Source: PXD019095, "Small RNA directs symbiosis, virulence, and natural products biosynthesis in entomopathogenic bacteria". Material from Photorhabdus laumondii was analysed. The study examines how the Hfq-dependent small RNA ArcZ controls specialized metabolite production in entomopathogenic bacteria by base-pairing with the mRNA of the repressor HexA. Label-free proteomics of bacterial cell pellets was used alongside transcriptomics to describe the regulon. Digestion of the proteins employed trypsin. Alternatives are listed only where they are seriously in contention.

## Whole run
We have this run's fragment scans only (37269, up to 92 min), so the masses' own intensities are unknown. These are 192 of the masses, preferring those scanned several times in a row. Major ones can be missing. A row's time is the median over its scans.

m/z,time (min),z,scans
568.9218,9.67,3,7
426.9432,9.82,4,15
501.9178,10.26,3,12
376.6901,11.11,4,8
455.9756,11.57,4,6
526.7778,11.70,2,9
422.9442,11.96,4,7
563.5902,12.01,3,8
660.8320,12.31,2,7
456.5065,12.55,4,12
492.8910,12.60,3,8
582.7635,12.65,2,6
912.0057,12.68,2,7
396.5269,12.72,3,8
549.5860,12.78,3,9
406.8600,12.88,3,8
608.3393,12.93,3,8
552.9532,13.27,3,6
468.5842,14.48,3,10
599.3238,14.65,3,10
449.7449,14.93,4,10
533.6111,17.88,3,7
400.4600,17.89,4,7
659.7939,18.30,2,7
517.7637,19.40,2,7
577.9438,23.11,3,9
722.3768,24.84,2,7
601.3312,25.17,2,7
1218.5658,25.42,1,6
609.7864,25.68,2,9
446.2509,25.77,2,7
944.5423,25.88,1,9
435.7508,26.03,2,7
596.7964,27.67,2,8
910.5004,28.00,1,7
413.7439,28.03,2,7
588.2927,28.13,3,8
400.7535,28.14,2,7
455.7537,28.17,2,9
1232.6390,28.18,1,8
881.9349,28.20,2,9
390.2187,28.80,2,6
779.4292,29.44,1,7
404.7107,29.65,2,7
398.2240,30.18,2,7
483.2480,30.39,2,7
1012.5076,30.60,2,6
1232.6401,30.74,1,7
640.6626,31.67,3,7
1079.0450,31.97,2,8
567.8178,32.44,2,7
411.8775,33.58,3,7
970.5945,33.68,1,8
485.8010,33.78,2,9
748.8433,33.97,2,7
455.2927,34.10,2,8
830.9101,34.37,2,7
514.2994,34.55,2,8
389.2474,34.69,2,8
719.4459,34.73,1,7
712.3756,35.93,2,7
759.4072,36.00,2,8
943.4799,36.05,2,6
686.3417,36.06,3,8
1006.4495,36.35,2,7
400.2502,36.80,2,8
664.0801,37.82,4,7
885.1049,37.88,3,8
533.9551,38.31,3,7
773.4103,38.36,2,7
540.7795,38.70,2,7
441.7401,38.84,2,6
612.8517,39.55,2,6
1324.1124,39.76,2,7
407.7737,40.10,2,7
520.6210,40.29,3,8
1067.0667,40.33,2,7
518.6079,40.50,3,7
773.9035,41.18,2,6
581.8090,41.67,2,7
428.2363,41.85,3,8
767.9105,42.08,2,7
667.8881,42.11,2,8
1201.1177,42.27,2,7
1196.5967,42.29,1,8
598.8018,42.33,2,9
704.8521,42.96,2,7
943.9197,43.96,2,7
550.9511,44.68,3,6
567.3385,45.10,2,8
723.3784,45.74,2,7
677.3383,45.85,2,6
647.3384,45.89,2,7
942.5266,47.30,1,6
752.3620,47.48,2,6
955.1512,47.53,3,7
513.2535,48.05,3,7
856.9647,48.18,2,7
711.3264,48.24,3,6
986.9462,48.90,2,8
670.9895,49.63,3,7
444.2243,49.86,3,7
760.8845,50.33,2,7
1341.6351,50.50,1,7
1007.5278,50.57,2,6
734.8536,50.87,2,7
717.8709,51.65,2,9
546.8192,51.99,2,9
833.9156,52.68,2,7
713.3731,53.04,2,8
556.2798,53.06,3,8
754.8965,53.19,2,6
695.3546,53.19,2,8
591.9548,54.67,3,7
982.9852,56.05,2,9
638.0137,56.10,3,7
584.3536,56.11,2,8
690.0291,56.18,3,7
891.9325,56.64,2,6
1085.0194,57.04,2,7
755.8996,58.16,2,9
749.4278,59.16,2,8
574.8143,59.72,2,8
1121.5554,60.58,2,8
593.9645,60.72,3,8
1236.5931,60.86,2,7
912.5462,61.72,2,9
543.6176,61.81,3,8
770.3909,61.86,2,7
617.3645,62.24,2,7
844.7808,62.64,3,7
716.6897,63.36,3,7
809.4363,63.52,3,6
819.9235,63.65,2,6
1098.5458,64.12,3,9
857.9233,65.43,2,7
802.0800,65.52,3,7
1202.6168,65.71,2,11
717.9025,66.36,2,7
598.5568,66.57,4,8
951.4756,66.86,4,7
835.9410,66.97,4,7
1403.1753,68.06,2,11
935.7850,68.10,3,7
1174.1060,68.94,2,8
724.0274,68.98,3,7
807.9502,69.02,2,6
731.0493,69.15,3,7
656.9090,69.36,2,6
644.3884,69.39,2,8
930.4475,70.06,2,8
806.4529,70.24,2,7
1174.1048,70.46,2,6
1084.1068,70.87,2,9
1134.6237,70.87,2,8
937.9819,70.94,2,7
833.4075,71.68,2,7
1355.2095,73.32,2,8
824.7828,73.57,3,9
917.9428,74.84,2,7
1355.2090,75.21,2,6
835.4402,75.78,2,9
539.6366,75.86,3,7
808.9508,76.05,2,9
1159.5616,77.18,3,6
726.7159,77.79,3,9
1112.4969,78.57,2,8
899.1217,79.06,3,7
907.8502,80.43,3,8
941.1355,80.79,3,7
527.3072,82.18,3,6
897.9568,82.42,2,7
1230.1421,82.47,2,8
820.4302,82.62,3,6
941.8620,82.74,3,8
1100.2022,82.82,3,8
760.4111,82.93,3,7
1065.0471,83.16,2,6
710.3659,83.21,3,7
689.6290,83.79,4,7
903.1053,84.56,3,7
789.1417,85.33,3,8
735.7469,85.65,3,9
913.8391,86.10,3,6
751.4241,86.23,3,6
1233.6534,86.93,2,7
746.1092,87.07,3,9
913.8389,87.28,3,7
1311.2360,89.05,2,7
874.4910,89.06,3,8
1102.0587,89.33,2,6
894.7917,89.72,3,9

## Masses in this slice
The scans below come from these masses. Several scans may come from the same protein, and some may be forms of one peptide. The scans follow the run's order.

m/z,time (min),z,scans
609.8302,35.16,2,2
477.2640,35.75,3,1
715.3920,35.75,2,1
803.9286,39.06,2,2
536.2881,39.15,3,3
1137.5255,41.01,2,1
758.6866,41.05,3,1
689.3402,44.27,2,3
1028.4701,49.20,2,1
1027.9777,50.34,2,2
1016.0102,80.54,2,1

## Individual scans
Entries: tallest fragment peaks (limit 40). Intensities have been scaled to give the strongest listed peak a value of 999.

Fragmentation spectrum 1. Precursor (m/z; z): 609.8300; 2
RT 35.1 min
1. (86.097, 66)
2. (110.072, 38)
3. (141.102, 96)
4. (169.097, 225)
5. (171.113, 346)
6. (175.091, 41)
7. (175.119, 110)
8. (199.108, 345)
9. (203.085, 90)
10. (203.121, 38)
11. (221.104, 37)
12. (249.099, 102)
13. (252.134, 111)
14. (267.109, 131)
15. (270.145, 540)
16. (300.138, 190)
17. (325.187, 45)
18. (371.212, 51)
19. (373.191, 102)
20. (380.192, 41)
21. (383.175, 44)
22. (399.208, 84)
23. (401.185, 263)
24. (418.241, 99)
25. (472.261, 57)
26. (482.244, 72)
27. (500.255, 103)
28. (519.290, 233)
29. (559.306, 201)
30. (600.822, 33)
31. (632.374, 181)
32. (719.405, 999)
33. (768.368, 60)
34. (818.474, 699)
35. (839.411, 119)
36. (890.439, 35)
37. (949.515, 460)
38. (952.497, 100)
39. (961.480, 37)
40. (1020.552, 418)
Best hit: TPAMVSITGSVR (99%)
Annotation:
1. (86.097, 66) L/I immonium
2. (110.072, 38) unassigned
3. (141.102, 96) int. PA-CO
4. (169.097, 225) int. PA
5. (171.113, 346) a_2
6. (175.091, 41) int. AM-CO
7. (175.119, 110) y_1
8. (199.108, 345) b_2
9. (203.085, 90) int. AM
10. (203.121, 38) unassigned
11. (221.104, 37) unassigned
12. (249.099, 102) unassigned
13. (252.134, 111) b_3-H2O
14. (267.109, 131) unassigned
15. (270.145, 540) b_3
16. (300.138, 190) int. PAM
17. (325.187, 45) unassigned
18. (371.212, 51) unassigned
19. (373.191, 102) a_4
20. (380.192, 41) unassigned
21. (383.175, 44) b_4-H2O
22. (399.208, 84) int. PAMV
23. (401.185, 263) b_4
24. (418.241, 99) y_4
25. (472.261, 57) a_5
26. (482.244, 72) b_5-H2O
27. (500.255, 103) b_5
28. (519.290, 233) y_5
29. (559.306, 201) y_11(2+)
30. (600.822, 33) p-H2O(2+)
31. (632.374, 181) y_6
32. (719.405, 999) y_7
33. (768.368, 60) unassigned
34. (818.474, 699) y_8
35. (839.411, 119) unassigned
36. (890.439, 35) unassigned
37. (949.515, 460) y_9
38. (952.497, 100) unassigned
39. (961.480, 37) unassigned
40. (1020.552, 418) y_10

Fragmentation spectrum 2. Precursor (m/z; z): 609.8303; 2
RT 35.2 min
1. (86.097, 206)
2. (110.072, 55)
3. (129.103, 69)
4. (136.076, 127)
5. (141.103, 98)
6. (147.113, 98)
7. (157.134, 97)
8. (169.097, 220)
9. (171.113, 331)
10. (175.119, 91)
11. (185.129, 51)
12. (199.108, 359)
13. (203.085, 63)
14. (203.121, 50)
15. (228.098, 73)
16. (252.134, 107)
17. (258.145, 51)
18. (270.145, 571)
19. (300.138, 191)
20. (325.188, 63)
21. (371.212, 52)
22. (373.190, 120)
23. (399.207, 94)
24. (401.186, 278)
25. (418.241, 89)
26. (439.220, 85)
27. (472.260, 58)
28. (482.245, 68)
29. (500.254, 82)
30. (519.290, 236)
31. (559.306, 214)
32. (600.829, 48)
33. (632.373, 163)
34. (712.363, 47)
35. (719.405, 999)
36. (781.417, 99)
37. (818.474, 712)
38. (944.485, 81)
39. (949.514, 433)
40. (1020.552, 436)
The same precursor as scan 1 and at about the same time. Shared peaks include that scan's y_4, y_5, y_6, y_7, y_8, y_9, y_10 and y_11(2+).
Best hit: TPAMVSITGSVR (99%)
Annotation:
1. (86.097, 206) L/I immonium
2. (110.072, 55) unassigned
3. (129.103, 69) unassigned
4. (136.076, 127) unassigned
5. (141.103, 98) int. PA-CO
6. (147.113, 98) unassigned
7. (157.134, 97) unassigned
8. (169.097, 220) int. PA
9. (171.113, 331) a_2
10. (175.119, 91) y_1
11. (185.129, 51) unassigned
12. (199.108, 359) b_2
13. (203.085, 63) int. AM
14. (203.121, 50) unassigned
15. (228.098, 73) unassigned
16. (252.134, 107) b_3-H2O
17. (258.145, 51) unassigned
18. (270.145, 571) b_3
19. (300.138, 191) int. PAM
20. (325.188, 63) unassigned
21. (371.212, 52) unassigned
22. (373.190, 120) a_4
23. (399.207, 94) int. PAMV
24. (401.186, 278) b_4
25. (418.241, 89) y_4
26. (439.220, 85) unassigned
27. (472.260, 58) a_5
28. (482.245, 68) b_5-H2O
29. (500.254, 82) b_5
30. (519.290, 236) y_5
31. (559.306, 214) y_11(2+)
32. (600.829, 48) p-H2O(2+)
33. (632.373, 163) y_6
34. (712.363, 47) unassigned
35. (719.405, 999) y_7
36. (781.417, 99) unassigned
37. (818.474, 712) y_8
38. (944.485, 81) unassigned
39. (949.514, 433) y_9
40. (1020.552, 436) y_10

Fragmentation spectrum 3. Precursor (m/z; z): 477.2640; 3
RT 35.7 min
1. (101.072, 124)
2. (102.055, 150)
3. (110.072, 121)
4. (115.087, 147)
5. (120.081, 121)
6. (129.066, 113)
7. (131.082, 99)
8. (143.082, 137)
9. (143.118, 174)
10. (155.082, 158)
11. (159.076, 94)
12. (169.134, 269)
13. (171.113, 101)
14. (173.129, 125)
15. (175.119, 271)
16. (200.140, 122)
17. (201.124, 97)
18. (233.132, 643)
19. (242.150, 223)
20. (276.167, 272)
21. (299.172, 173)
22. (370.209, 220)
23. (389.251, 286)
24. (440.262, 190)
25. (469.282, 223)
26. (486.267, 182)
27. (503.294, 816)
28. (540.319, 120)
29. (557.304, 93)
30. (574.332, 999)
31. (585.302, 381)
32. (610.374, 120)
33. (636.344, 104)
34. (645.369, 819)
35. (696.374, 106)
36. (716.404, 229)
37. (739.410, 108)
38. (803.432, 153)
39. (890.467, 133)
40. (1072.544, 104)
Best hit: AGLQVASSAAANLTR (99%)
Annotation:
1. (101.072, 124) a_2
2. (102.055, 150) unassigned
3. (110.072, 121) unassigned
4. (115.087, 147) int. AA-CO
5. (120.081, 121) unassigned
6. (129.066, 113) b_2
7. (131.082, 99) int. AS-CO
8. (143.082, 137) int. AA
9. (143.118, 174) int. GL-CO
10. (155.082, 158) unassigned
11. (159.076, 94) int. AS
12. (169.134, 269) unassigned
13. (171.113, 101) int. GL
14. (173.129, 125) unassigned
15. (175.119, 271) y_1
16. (200.140, 122) unassigned
17. (201.124, 97) unassigned
18. (233.132, 643) unassigned
19. (242.150, 223) b_3
20. (276.167, 272) y_2
21. (299.172, 173) int. GLQ
22. (370.209, 220) b_4
23. (389.251, 286) y_3
24. (440.262, 190) unassigned
25. (469.282, 223) b_5
26. (486.267, 182) y_4-NH3
27. (503.294, 816) y_4
28. (540.319, 120) b_6
29. (557.304, 93) y_5-NH3
30. (574.332, 999) y_5
31. (585.302, 381) unassigned
32. (610.374, 120) unassigned
33. (636.344, 104) unassigned
34. (645.369, 819) y_6
35. (696.374, 106) b_8-H2O
36. (716.404, 229) y_7
37. (739.410, 108) unassigned
38. (803.432, 153) y_8
39. (890.467, 133) y_9
40. (1072.544, 104) unassigned
Further peaks fit a co-eluting peptide: M[Oxidation]IPGFEEGIVGHK/3 at m/z 477.24, with y_4 440.262, y_6 610.374, y_7 739.410, y_10 1072.544

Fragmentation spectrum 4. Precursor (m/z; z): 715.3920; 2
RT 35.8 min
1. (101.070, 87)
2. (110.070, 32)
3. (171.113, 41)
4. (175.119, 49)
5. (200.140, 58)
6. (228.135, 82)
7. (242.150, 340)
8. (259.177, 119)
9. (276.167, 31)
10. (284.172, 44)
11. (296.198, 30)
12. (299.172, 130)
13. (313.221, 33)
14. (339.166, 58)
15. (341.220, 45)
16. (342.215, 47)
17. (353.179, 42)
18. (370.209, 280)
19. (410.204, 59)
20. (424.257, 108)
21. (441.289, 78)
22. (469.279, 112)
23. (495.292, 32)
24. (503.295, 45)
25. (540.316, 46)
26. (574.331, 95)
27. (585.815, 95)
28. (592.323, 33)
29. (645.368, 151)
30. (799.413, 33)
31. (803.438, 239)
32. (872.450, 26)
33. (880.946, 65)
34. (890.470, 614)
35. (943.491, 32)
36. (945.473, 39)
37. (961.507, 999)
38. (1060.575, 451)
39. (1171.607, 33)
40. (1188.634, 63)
Same neutral mass as scan 3, at another charge and at about the same time. Shared peaks include scan 3's b_6, y_1, y_2, y_4, y_5, y_6, y_8 and y_9.
Best hit: AGLQVASSAAANLTR (99%)
Annotation:
1. (101.070, 87) a_2
2. (110.070, 32) unassigned
3. (171.113, 41) int. GL
4. (175.119, 49) y_1
5. (200.140, 58) int. QV-CO
6. (228.135, 82) int. QV
7. (242.150, 340) b_3
8. (259.177, 119) unassigned
9. (276.167, 31) y_2
10. (284.172, 44) unassigned
11. (296.198, 30) unassigned
12. (299.172, 130) int. GLQ
13. (313.221, 33) unassigned
14. (339.166, 58) unassigned
15. (341.220, 45) int. LQV
16. (342.215, 47) a_4
17. (353.179, 42) b_4-NH3
18. (370.209, 280) b_4
19. (410.204, 59) unassigned
20. (424.257, 108) unassigned
21. (441.289, 78) a_5
22. (469.279, 112) b_5
23. (495.292, 32) unassigned
24. (503.295, 45) y_4
25. (540.316, 46) b_6
26. (574.331, 95) y_5
27. (585.815, 95) y_12-H2O(2+)
28. (592.323, 33) unassigned
29. (645.368, 151) y_6
30. (799.413, 33) unassigned
31. (803.438, 239) y_8
32. (872.450, 26) unassigned
33. (880.946, 65) unassigned
34. (890.470, 614) y_9
35. (943.491, 32) y_10-H2O
36. (945.473, 39) unassigned
37. (961.507, 999) y_10
38. (1060.575, 451) y_11
39. (1171.607, 33) y_12-NH3
40. (1188.634, 63) y_12

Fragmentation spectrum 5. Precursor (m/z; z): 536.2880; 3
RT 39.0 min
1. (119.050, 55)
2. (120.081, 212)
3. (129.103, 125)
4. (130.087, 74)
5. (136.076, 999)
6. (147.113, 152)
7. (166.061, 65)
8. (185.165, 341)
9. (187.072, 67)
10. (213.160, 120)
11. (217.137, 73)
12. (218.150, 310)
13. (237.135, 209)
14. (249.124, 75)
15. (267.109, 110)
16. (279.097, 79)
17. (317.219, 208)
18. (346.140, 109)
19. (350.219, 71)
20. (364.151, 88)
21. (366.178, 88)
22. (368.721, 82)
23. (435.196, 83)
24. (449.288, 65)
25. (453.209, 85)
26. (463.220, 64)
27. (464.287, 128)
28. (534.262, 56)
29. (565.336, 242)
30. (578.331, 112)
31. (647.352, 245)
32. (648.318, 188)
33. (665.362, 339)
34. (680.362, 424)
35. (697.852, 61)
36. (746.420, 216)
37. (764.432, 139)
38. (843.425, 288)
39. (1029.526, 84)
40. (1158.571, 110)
Best hit: VLVHESVYDTFVAK (99%)
Annotation:
1. (119.050, 55) unassigned
2. (120.081, 212) F immonium
3. (129.103, 125) y_1-H2O
4. (130.087, 74) y_1-NH3
5. (136.076, 999) Y immonium
6. (147.113, 152) y_1
7. (166.061, 65) unassigned
8. (185.165, 341) a_2
9. (187.072, 67) unassigned
10. (213.160, 120) b_2
11. (217.137, 73) unassigned
12. (218.150, 310) y_2
13. (237.135, 209) int. VH
14. (249.124, 75) int. TF
15. (267.109, 110) int. HE
16. (279.097, 79) int. YD
17. (317.219, 208) y_3
18. (346.140, 109) int. DTF-H2O
19. (350.219, 71) int. LVH
20. (364.151, 88) int. DTF
21. (366.178, 88) int. VHE
22. (368.721, 82) unassigned
23. (435.196, 83) unassigned
24. (449.288, 65) b_4
25. (453.209, 85) int. VHES
26. (463.220, 64) int. DTFV
27. (464.287, 128) y_4
28. (534.262, 56) unassigned
29. (565.336, 242) y_5
30. (578.331, 112) b_5
31. (647.352, 245) b_6-H2O
32. (648.318, 188) y_11(2+)
33. (665.362, 339) b_6
34. (680.362, 424) y_6
35. (697.852, 61) y_12(2+)
36. (746.420, 216) b_7-H2O
37. (764.432, 139) b_7
38. (843.425, 288) y_7
39. (1029.526, 84) y_9
40. (1158.571, 110) y_10

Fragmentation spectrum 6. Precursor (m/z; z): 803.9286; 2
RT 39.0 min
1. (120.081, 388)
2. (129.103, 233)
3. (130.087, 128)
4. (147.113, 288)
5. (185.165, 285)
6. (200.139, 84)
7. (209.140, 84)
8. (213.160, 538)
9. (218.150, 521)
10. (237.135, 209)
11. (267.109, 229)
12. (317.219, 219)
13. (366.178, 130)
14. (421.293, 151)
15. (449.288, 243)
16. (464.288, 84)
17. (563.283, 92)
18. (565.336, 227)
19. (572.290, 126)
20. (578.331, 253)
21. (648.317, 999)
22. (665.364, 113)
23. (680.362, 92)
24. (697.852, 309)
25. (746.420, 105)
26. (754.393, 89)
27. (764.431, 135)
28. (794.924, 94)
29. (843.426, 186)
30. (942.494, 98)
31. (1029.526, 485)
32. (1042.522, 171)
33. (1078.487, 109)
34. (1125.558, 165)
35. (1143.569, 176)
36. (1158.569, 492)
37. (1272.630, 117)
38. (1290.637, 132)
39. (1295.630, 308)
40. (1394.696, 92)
The same neutral mass as scan 5, in a different charge state and at about the same time. The peaks in common include that scan's y_4, y_5, y_6, y_7, y_9, y_10, y_11(2+) and y_12(2+).
Best hit: VLVHESVYDTFVAK (99%)
Annotation:
1. (120.081, 388) F immonium
2. (129.103, 233) y_1-H2O
3. (130.087, 128) y_1-NH3
4. (147.113, 288) y_1
5. (185.165, 285) a_2
6. (200.139, 84) y_2-H2O
7. (209.140, 84) int. VH-CO
8. (213.160, 538) b_2
9. (218.150, 521) y_2
10. (237.135, 209) int. VH
11. (267.109, 229) int. HE
12. (317.219, 219) y_3
13. (366.178, 130) int. VHE
14. (421.293, 151) a_4
15. (449.288, 243) b_4
16. (464.288, 84) y_4
17. (563.283, 92) b_10-H2O(2+)
18. (565.336, 227) y_5
19. (572.290, 126) b_10(2+)
20. (578.331, 253) b_5
21. (648.317, 999) y_11(2+)
22. (665.364, 113) b_6
23. (680.362, 92) y_6
24. (697.852, 309) y_12(2+)
25. (746.420, 105) b_7-H2O
26. (754.393, 89) y_13(2+)
27. (764.431, 135) b_7
28. (794.924, 94) p-H2O(2+)
29. (843.426, 186) y_7
30. (942.494, 98) y_8
31. (1029.526, 485) y_9
32. (1042.522, 171) b_9
33. (1078.487, 109) unassigned
34. (1125.558, 165) b_10-H2O
35. (1143.569, 176) b_10
36. (1158.569, 492) y_10
37. (1272.630, 117) b_11-H2O
38. (1290.637, 132) b_11
39. (1295.630, 308) y_11
40. (1394.696, 92) y_12

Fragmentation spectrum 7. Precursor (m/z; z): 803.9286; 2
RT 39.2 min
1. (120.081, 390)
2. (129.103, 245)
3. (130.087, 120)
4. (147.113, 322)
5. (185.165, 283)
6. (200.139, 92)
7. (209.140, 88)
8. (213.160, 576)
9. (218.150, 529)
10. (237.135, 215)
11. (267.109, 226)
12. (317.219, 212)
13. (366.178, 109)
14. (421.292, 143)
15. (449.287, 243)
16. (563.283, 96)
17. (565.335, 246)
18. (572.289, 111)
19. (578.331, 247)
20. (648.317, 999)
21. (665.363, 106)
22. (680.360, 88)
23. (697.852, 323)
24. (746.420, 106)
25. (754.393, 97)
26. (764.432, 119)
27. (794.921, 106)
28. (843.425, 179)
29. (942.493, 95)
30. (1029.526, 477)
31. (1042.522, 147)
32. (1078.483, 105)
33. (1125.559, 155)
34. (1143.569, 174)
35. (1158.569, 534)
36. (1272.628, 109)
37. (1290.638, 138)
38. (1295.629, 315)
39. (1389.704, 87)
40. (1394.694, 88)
Same precursor as scan 6 and at about the same time. The peaks in common include that scan's y_8, y_9, y_10, y_11, y_11(2+), y_12, y_12(2+) and y_13(2+).
Best hit: VLVHESVYDTFVAK (99%)
Annotation:
1. (120.081, 390) F immonium
2. (129.103, 245) y_1-H2O
3. (130.087, 120) y_1-NH3
4. (147.113, 322) y_1
5. (185.165, 283) a_2
6. (200.139, 92) y_2-H2O
7. (209.140, 88) int. VH-CO
8. (213.160, 576) b_2
9. (218.150, 529) y_2
10. (237.135, 215) int. VH
11. (267.109, 226) int. HE
12. (317.219, 212) y_3
13. (366.178, 109) int. VHE
14. (421.292, 143) a_4
15. (449.287, 243) b_4
16. (563.283, 96) b_10-H2O(2+)
17. (565.335, 246) y_5
18. (572.289, 111) b_10(2+)
19. (578.331, 247) b_5
20. (648.317, 999) y_11(2+)
21. (665.363, 106) b_6
22. (680.360, 88) y_6
23. (697.852, 323) y_12(2+)
24. (746.420, 106) b_7-H2O
25. (754.393, 97) y_13(2+)
26. (764.432, 119) b_7
27. (794.921, 106) p-H2O(2+)
28. (843.425, 179) y_7
29. (942.493, 95) y_8
30. (1029.526, 477) y_9
31. (1042.522, 147) b_9
32. (1078.483, 105) unassigned
33. (1125.559, 155) b_10-H2O
34. (1143.569, 174) b_10
35. (1158.569, 534) y_10
36. (1272.628, 109) b_11-H2O
37. (1290.638, 138) b_11
38. (1295.629, 315) y_11
39. (1389.704, 87) b_12
40. (1394.694, 88) y_12

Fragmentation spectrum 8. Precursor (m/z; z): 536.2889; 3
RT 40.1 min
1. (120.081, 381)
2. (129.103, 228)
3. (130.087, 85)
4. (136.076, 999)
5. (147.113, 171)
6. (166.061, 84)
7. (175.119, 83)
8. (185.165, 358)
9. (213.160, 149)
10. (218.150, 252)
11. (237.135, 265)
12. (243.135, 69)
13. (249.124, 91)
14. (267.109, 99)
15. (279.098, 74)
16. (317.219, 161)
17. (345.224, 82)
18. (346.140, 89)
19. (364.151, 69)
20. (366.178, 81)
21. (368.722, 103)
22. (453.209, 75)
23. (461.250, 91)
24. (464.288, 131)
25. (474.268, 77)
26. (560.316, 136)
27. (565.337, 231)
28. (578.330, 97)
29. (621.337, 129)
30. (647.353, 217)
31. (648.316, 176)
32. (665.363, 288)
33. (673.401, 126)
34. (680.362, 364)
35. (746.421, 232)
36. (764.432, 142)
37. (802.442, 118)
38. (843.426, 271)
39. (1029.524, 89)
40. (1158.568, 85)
Same neutral mass as scan 6, in a different charge state. Shared peaks include that scan's y_3, y_4, y_5, y_6, y_7, y_9, y_10 and y_11(2+).
Best hit: VLVHESVYDTFVAK (99%)
Annotation:
1. (120.081, 381) F immonium
2. (129.103, 228) y_1-H2O
3. (130.087, 85) y_1-NH3
4. (136.076, 999) Y immonium
5. (147.113, 171) y_1
6. (166.061, 84) unassigned
7. (175.119, 83) unassigned
8. (185.165, 358) a_2
9. (213.160, 149) b_2
10. (218.150, 252) y_2
11. (237.135, 265) int. VH
12. (243.135, 69) unassigned
13. (249.124, 91) int. TF
14. (267.109, 99) int. HE
15. (279.098, 74) int. YD
16. (317.219, 161) y_3
17. (345.224, 82) unassigned
18. (346.140, 89) int. DTF-H2O
19. (364.151, 69) int. DTF
20. (366.178, 81) int. VHE
21. (368.722, 103) unassigned
22. (453.209, 75) int. VHES
23. (461.250, 91) unassigned
24. (464.288, 131) y_4
25. (474.268, 77) unassigned
26. (560.316, 136) b_5-H2O
27. (565.337, 231) y_5
28. (578.330, 97) b_5
29. (621.337, 129) unassigned
30. (647.353, 217) b_6-H2O
31. (648.316, 176) y_11(2+)
32. (665.363, 288) b_6
33. (673.401, 126) unassigned
34. (680.362, 364) y_6
35. (746.421, 232) b_7-H2O
36. (764.432, 142) b_7
37. (802.442, 118) unassigned
38. (843.426, 271) y_7
39. (1029.524, 89) y_9
40. (1158.568, 85) y_10

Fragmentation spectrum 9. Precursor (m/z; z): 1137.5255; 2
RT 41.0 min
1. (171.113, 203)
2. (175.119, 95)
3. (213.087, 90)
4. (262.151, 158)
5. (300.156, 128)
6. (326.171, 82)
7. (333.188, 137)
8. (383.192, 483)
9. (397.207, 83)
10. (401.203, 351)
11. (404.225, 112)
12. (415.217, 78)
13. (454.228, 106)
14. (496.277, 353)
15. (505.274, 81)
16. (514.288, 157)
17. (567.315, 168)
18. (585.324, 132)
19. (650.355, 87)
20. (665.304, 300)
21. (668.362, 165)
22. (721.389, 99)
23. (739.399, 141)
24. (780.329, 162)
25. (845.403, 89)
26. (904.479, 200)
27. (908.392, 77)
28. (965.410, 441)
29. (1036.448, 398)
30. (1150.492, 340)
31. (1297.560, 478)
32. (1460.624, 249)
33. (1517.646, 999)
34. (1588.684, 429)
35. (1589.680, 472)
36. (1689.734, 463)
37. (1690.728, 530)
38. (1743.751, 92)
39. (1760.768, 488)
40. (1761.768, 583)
Best hit: AVETIATAGYFNAGQDC[Carbamidomethyl]TAASR (99%)
Annotation:
1. (171.113, 203) b_2
2. (175.119, 95) y_1
3. (213.087, 90) unassigned
4. (262.151, 158) y_2
5. (300.156, 128) b_3
6. (326.171, 82) unassigned
7. (333.188, 137) y_3
8. (383.192, 483) b_4-H2O
9. (397.207, 83) unassigned
10. (401.203, 351) b_4
11. (404.225, 112) y_4
12. (415.217, 78) int. ETIA
13. (454.228, 106) unassigned
14. (496.277, 353) b_5-H2O
15. (505.274, 81) y_5
16. (514.288, 157) b_5
17. (567.315, 168) b_6-H2O
18. (585.324, 132) b_6
19. (650.355, 87) unassigned
20. (665.304, 300) y_6
21. (668.362, 165) b_7-H2O
22. (721.389, 99) unassigned
23. (739.399, 141) b_8-H2O
24. (780.329, 162) y_7
25. (845.403, 89) unassigned
26. (904.479, 200) unassigned
27. (908.392, 77) y_8
28. (965.410, 441) y_9
29. (1036.448, 398) y_10
30. (1150.492, 340) y_11
31. (1297.560, 478) y_12
32. (1460.624, 249) y_13
33. (1517.646, 999) y_14
34. (1588.684, 429) y_15
35. (1589.680, 472) y_15 13C
36. (1689.734, 463) y_16
37. (1690.728, 530) y_16 13C
38. (1743.751, 92) y_17-NH3
39. (1760.768, 488) y_17
40. (1761.768, 583) y_17 13C

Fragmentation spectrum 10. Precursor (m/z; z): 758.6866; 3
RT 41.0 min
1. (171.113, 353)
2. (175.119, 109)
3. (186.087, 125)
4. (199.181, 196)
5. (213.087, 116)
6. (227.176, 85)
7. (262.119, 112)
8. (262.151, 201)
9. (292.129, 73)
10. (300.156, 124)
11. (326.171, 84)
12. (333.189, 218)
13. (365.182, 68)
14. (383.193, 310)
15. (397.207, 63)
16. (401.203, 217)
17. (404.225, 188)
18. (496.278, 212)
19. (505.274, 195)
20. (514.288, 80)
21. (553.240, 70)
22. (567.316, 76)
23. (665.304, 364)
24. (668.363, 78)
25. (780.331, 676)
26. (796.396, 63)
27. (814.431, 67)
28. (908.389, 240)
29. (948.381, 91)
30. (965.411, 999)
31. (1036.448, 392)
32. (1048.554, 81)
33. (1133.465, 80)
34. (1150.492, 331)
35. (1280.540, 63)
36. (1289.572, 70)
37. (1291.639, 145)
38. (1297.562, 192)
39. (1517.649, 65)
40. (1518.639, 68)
Same neutral mass as scan 9, in a different charge state and at about the same time. Recurring here: scan 9's y_6, y_7, y_8, y_9, y_10, y_11, y_12 and y_14.
Best hit: AVETIATAGYFNAGQDC[Carbamidomethyl]TAASR (99%)
Annotation:
1. (171.113, 353) b_2
2. (175.119, 109) y_1
3. (186.087, 125) int. NA
4. (199.181, 196) unassigned
5. (213.087, 116) unassigned
6. (227.176, 85) unassigned
7. (262.119, 112) int. FN
8. (262.151, 201) y_2
9. (292.129, 73) int. AGY
10. (300.156, 124) b_3
11. (326.171, 84) unassigned
12. (333.189, 218) y_3
13. (365.182, 68) unassigned
14. (383.193, 310) b_4-H2O
15. (397.207, 63) unassigned
16. (401.203, 217) b_4
17. (404.225, 188) y_4
18. (496.278, 212) b_5-H2O
19. (505.274, 195) y_5
20. (514.288, 80) b_5
21. (553.240, 70) unassigned
22. (567.316, 76) b_6-H2O
23. (665.304, 364) y_6
24. (668.363, 78) b_7-H2O
25. (780.331, 676) y_7
26. (796.396, 63) unassigned
27. (814.431, 67) b_9
28. (908.389, 240) y_8
29. (948.381, 91) y_9-NH3
30. (965.411, 999) y_9
31. (1036.448, 392) y_10
32. (1048.554, 81) unassigned
33. (1133.465, 80) y_11-NH3
34. (1150.492, 331) y_11
35. (1280.540, 63) y_12-NH3
36. (1289.572, 70) unassigned
37. (1291.639, 145) b_13-H2O
38. (1297.562, 192) y_12
39. (1517.649, 65) y_14
40. (1518.639, 68) y_14 13C

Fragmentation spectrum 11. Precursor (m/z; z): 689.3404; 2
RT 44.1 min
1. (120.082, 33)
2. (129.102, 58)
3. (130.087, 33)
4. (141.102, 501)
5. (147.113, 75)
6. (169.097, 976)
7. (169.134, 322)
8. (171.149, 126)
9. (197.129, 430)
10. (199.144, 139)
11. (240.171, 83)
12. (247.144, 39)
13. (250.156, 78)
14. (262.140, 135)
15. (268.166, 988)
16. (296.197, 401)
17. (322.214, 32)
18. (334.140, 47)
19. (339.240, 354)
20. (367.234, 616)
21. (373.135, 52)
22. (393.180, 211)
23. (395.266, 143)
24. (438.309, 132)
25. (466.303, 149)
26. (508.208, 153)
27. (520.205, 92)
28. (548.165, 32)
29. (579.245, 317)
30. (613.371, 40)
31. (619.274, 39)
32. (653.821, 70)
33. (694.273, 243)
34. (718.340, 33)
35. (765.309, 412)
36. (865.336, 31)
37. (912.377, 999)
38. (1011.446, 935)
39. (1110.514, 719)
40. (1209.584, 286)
Best hit: APVVVFADADMDK (99%)
Annotation:
1. (120.082, 33) F immonium
2. (129.102, 58) y_1-H2O
3. (130.087, 33) y_1-NH3
4. (141.102, 501) a_2
5. (147.113, 75) y_1
6. (169.097, 976) b_2
7. (169.134, 322) int. PV-CO
8. (171.149, 126) int. VV-CO
9. (197.129, 430) int. PV
10. (199.144, 139) int. VV
11. (240.171, 83) a_3
12. (247.144, 39) int. VF
13. (250.156, 78) b_3-H2O
14. (262.140, 135) y_2
15. (268.166, 988) b_3
16. (296.197, 401) int. PVV
17. (322.214, 32) unassigned
18. (334.140, 47) int. FAD
19. (339.240, 354) a_4
20. (367.234, 616) b_4
21. (373.135, 52) int. ADAD
22. (393.180, 211) y_3
23. (395.266, 143) int. PVVV
24. (438.309, 132) a_5
25. (466.303, 149) b_5
26. (508.208, 153) y_4
27. (520.205, 92) unassigned
28. (548.165, 32) unassigned
29. (579.245, 317) y_5
30. (613.371, 40) b_6
31. (619.274, 39) unassigned
32. (653.821, 70) y_12(2+)
33. (694.273, 243) y_6
34. (718.340, 33) unassigned
35. (765.309, 412) y_7
36. (865.336, 31) unassigned
37. (912.377, 999) y_8
38. (1011.446, 935) y_9
39. (1110.514, 719) y_10
40. (1209.584, 286) y_11

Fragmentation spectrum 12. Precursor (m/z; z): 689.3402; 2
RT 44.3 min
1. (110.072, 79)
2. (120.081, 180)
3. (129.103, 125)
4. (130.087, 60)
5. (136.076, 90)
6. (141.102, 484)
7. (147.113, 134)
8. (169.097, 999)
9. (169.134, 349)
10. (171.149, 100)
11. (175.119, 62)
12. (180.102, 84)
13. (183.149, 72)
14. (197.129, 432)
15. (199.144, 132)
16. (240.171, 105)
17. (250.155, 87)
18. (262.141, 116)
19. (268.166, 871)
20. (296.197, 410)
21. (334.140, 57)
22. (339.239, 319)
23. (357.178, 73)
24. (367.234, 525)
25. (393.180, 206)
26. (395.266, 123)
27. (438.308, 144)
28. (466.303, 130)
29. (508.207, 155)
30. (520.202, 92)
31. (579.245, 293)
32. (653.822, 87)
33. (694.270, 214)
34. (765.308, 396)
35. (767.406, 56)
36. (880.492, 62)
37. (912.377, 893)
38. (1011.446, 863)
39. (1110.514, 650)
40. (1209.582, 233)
The same precursor as scan 11 and at about the same time. Recurring here: that scan's y_5, y_6, y_7, y_8, y_9, y_10, y_11 and y_12(2+).
Best hit: APVVVFADADMDK (99%)
Annotation:
1. (110.072, 79) unassigned
2. (120.081, 180) F immonium
3. (129.103, 125) y_1-H2O
4. (130.087, 60) y_1-NH3
5. (136.076, 90) unassigned
6. (141.102, 484) a_2
7. (147.113, 134) y_1
8. (169.097, 999) b_2
9. (169.134, 349) int. PV-CO
10. (171.149, 100) int. VV-CO
11. (175.119, 62) unassigned
12. (180.102, 84) unassigned
13. (183.149, 72) unassigned
14. (197.129, 432) int. PV
15. (199.144, 132) int. VV
16. (240.171, 105) a_3
17. (250.155, 87) b_3-H2O
18. (262.141, 116) y_2
19. (268.166, 871) b_3
20. (296.197, 410) int. PVV
21. (334.140, 57) int. FAD
22. (339.239, 319) a_4
23. (357.178, 73) unassigned
24. (367.234, 525) b_4
25. (393.180, 206) y_3
26. (395.266, 123) int. PVVV
27. (438.308, 144) a_5
28. (466.303, 130) b_5
29. (508.207, 155) y_4
30. (520.202, 92) unassigned
31. (579.245, 293) y_5
32. (653.822, 87) y_12(2+)
33. (694.270, 214) y_6
34. (765.308, 396) y_7
35. (767.406, 56) unassigned
36. (880.492, 62) unassigned
37. (912.377, 893) y_8
38. (1011.446, 863) y_9
39. (1110.514, 650) y_10
40. (1209.582, 233) y_11

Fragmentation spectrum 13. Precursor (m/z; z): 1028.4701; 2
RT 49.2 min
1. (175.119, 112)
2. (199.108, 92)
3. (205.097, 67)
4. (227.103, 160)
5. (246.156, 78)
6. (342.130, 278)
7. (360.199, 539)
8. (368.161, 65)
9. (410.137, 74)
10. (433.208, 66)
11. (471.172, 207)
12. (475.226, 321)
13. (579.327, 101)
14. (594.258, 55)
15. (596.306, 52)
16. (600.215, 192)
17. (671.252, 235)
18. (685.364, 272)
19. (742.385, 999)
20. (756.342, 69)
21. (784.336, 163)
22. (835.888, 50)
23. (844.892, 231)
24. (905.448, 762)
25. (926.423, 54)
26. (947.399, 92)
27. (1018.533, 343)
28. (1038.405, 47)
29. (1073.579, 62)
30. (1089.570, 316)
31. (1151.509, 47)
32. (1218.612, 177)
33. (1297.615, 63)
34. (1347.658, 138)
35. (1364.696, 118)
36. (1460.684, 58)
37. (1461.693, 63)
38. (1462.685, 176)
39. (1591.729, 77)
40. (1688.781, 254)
Best hit: FGYPEDEEALYGPLN[Deamidated]NAR (95%)
Annotation:
1. (175.119, 112) y_1
2. (199.108, 92) int. PE-CO
3. (205.097, 67) b_2
4. (227.103, 160) int. PE
5. (246.156, 78) y_2
6. (342.130, 278) int. PED
7. (360.199, 539) y_3
8. (368.161, 65) b_3
9. (410.137, 74) unassigned
10. (433.208, 66) unassigned
11. (471.172, 207) int. PEDE
12. (475.226, 321) y_4
13. (579.327, 101) unassigned
14. (594.258, 55) b_5
15. (596.306, 52) unassigned
16. (600.215, 192) int. PEDEE
17. (671.252, 235) int. PEDEEA
18. (685.364, 272) y_6
19. (742.385, 999) y_7
20. (756.342, 69) unassigned
21. (784.336, 163) unassigned
22. (835.888, 50) y_15-H2O(2+)
23. (844.892, 231) y_15(2+)
24. (905.448, 762) y_8
25. (926.423, 54) y_16(2+)
26. (947.399, 92) unassigned
27. (1018.533, 343) y_9
28. (1038.405, 47) b_9
29. (1073.579, 62) unassigned
30. (1089.570, 316) y_10
31. (1151.509, 47) unassigned
32. (1218.612, 177) y_11
33. (1297.615, 63) unassigned
34. (1347.658, 138) y_12
35. (1364.696, 118) unassigned
36. (1460.684, 58) unassigned
37. (1461.693, 63) unassigned
38. (1462.685, 176) y_13
39. (1591.729, 77) y_14
40. (1688.781, 254) y_15

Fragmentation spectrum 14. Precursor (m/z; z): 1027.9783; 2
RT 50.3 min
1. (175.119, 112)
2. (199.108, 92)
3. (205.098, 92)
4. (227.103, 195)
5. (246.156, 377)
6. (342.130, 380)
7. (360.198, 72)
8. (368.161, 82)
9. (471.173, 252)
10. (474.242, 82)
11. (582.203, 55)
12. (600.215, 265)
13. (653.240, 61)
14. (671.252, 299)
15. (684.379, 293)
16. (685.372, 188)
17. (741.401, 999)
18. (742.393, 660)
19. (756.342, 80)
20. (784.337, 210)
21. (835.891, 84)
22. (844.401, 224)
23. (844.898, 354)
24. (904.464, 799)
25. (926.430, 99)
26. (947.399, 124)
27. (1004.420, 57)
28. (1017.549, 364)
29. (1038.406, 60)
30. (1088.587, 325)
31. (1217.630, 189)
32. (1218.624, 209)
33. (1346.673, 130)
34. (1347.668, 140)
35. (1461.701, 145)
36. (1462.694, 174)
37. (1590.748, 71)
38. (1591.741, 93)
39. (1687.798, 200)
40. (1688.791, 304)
Compared with scan 13, this peptide measures about 0.98 Da lighter. Recurring here: that scan's b_2, b_3, b_9, y_1, y_2 and y_3. Moved by the same mass: that scan's y_4 to 474.242, y_6 to 684.379, y_7 to 741.401, y_8 to 904.464, y_9 to 1017.549.
Best hit: FGYPEDEEALYGPLNNAR (99%)
Annotation:
1. (175.119, 112) y_1
2. (199.108, 92) int. PE-CO
3. (205.098, 92) b_2
4. (227.103, 195) int. PE
5. (246.156, 377) y_2
6. (342.130, 380) int. PED
7. (360.198, 72) y_3
8. (368.161, 82) b_3
9. (471.173, 252) int. PEDE
10. (474.242, 82) y_4
11. (582.203, 55) unassigned
12. (600.215, 265) int. PEDEE
13. (653.240, 61) unassigned
14. (671.252, 299) int. PEDEEA
15. (684.379, 293) y_6
16. (685.372, 188) y_6 13C
17. (741.401, 999) y_7
18. (742.393, 660) y_7 13C
19. (756.342, 80) unassigned
20. (784.337, 210) unassigned
21. (835.891, 84) y_15-NH3(2+)
22. (844.401, 224) y_15(2+)
23. (844.898, 354) y_15(2+) 13C
24. (904.464, 799) y_8
25. (926.430, 99) unassigned
26. (947.399, 124) unassigned
27. (1004.420, 57) unassigned
28. (1017.549, 364) y_9
29. (1038.406, 60) b_9
30. (1088.587, 325) y_10
31. (1217.630, 189) y_11
32. (1218.624, 209) y_11 13C
33. (1346.673, 130) y_12
34. (1347.668, 140) y_12 13C
35. (1461.701, 145) y_13
36. (1462.694, 174) y_13 13C
37. (1590.748, 71) y_14
38. (1591.741, 93) y_14 13C
39. (1687.798, 200) y_15
40. (1688.791, 304) y_15 13C

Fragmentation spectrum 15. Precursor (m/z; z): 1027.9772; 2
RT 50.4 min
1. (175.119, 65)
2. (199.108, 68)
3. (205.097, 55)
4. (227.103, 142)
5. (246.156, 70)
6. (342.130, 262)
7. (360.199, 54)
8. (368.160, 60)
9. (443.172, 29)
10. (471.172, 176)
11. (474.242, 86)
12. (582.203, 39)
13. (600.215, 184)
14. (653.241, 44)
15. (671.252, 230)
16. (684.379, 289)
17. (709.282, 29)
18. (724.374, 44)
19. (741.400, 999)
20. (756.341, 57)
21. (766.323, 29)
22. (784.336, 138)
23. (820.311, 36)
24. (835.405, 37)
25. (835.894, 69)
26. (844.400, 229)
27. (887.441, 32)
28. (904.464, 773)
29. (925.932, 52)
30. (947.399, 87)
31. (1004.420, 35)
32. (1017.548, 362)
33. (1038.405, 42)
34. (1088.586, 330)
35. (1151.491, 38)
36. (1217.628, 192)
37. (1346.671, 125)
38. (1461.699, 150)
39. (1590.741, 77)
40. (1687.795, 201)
Same precursor as scan 14 and at about the same time. Recurring here: scan 14's y_9, y_10, y_11, y_12, y_13, y_14, y_15 and y_15(2+).
Best hit: FGYPEDEEALYGPLNNAR (99%)
Annotation:
1. (175.119, 65) y_1
2. (199.108, 68) int. PE-CO
3. (205.097, 55) b_2
4. (227.103, 142) int. PE
5. (246.156, 70) y_2
6. (342.130, 262) int. PED
7. (360.199, 54) y_3
8. (368.160, 60) b_3
9. (443.172, 29) unassigned
10. (471.172, 176) int. PEDE
11. (474.242, 86) y_4
12. (582.203, 39) unassigned
13. (600.215, 184) int. PEDEE
14. (653.241, 44) unassigned
15. (671.252, 230) int. PEDEEA
16. (684.379, 289) y_6
17. (709.282, 29) b_6
18. (724.374, 44) y_7-NH3
19. (741.400, 999) y_7
20. (756.341, 57) unassigned
21. (766.323, 29) unassigned
22. (784.336, 138) unassigned
23. (820.311, 36) b_7-H2O
24. (835.405, 37) unassigned
25. (835.894, 69) y_15-NH3(2+)
26. (844.400, 229) y_15(2+)
27. (887.441, 32) y_8-NH3
28. (904.464, 773) y_8
29. (925.932, 52) y_16(2+)
30. (947.399, 87) unassigned
31. (1004.420, 35) unassigned
32. (1017.548, 362) y_9
33. (1038.405, 42) b_9
34. (1088.586, 330) y_10
35. (1151.491, 38) b_10
36. (1217.628, 192) y_11
37. (1346.671, 125) y_12
38. (1461.699, 150) y_13
39. (1590.741, 77) y_14
40. (1687.795, 201) y_15

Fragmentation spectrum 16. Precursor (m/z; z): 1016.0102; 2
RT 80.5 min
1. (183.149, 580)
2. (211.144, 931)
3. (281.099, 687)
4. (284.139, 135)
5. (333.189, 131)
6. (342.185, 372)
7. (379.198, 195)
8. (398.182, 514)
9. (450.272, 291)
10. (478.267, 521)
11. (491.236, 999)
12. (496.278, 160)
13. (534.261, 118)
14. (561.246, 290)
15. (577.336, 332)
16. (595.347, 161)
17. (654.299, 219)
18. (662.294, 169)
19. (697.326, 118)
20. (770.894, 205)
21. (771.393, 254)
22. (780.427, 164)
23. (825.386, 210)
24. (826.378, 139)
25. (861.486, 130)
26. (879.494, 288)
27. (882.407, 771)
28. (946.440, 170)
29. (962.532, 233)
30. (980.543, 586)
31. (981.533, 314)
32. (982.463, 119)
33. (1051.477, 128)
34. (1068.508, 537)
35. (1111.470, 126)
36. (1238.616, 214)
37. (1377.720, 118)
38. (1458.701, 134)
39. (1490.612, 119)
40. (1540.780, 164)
Best hit: EPLGVVGQVTPWNYPLMM (90%)
Annotation:
1. (183.149, 580) int. PL-CO
2. (211.144, 931) int. PL
3. (281.099, 687) y_2
4. (284.139, 135) int. PW
5. (333.189, 131) unassigned
6. (342.185, 372) int. PLM
7. (379.198, 195) b_4-H2O
8. (398.182, 514) int. PWN
9. (450.272, 291) unassigned
10. (478.267, 521) b_5-H2O
11. (491.236, 999) y_4
12. (496.278, 160) b_5
13. (534.261, 118) unassigned
14. (561.246, 290) int. PWNY
15. (577.336, 332) b_6-H2O
16. (595.347, 161) b_6
17. (654.299, 219) y_5
18. (662.294, 169) unassigned
19. (697.326, 118) unassigned
20. (770.894, 205) unassigned
21. (771.393, 254) int. PWNYPL
22. (780.427, 164) b_8
23. (825.386, 210) unassigned
24. (826.378, 139) unassigned
25. (861.486, 130) b_9-H2O
26. (879.494, 288) b_9
27. (882.407, 771) unassigned
28. (946.440, 170) unassigned
29. (962.532, 233) b_10-H2O
30. (980.543, 586) b_10
31. (981.533, 314) b_10 13C
32. (982.463, 119) unassigned
33. (1051.477, 128) y_8
34. (1068.508, 537) unassigned
35. (1111.470, 126) unassigned
36. (1238.616, 214) unassigned
37. (1377.720, 118) b_13
38. (1458.701, 134) unassigned
39. (1490.612, 119) unassigned
40. (1540.780, 164) b_14

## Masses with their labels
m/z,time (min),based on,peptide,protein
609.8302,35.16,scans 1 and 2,TPAMVSITGSVR,Salicylaldehyde dehydrogenase (Q7N4I8)
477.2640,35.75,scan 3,AGLQVASSAAANLTR,Salicylaldehyde dehydrogenase (Q7N4I8)
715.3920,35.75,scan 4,AGLQVASSAAANLTR,Salicylaldehyde dehydrogenase (Q7N4I8)
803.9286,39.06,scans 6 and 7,VLVHESVYDTFVAK,Salicylaldehyde dehydrogenase (Q7N4I8)
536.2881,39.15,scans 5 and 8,VLVHESVYDTFVAK,Salicylaldehyde dehydrogenase (Q7N4I8)
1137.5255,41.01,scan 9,AVETIATAGYFNAGQDC[Carbamidomethyl]TAASR,Salicylaldehyde dehydrogenase (Q7N4I8)
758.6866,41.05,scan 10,AVETIATAGYFNAGQDC[Carbamidomethyl]TAASR,Salicylaldehyde dehydrogenase (Q7N4I8)
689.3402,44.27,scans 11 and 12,APVVVFADADMDK,Salicylaldehyde dehydrogenase (Q7N4I8)
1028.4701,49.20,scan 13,FGYPEDEEALYGPLN[Deamidated]NAR,Salicylaldehyde dehydrogenase (Q7N4I8)
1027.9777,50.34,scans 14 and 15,FGYPEDEEALYGPLNNAR,Salicylaldehyde dehydrogenase (Q7N4I8)
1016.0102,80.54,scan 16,EPLGVVGQVTPWNYPLMM,Salicylaldehyde dehydrogenase (Q7N4I8)

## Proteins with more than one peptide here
- Scans 1, 2, 3, 4, 5, 6, 7, 8, 9, 10, 11, 12, 13, 14, 15 and 16: 7 peptides of Salicylaldehyde dehydrogenase (plu2349, Q7N4I8). These scans cover residues 141-158, 219-245, 254-302 and 312-329 of its 476 residues.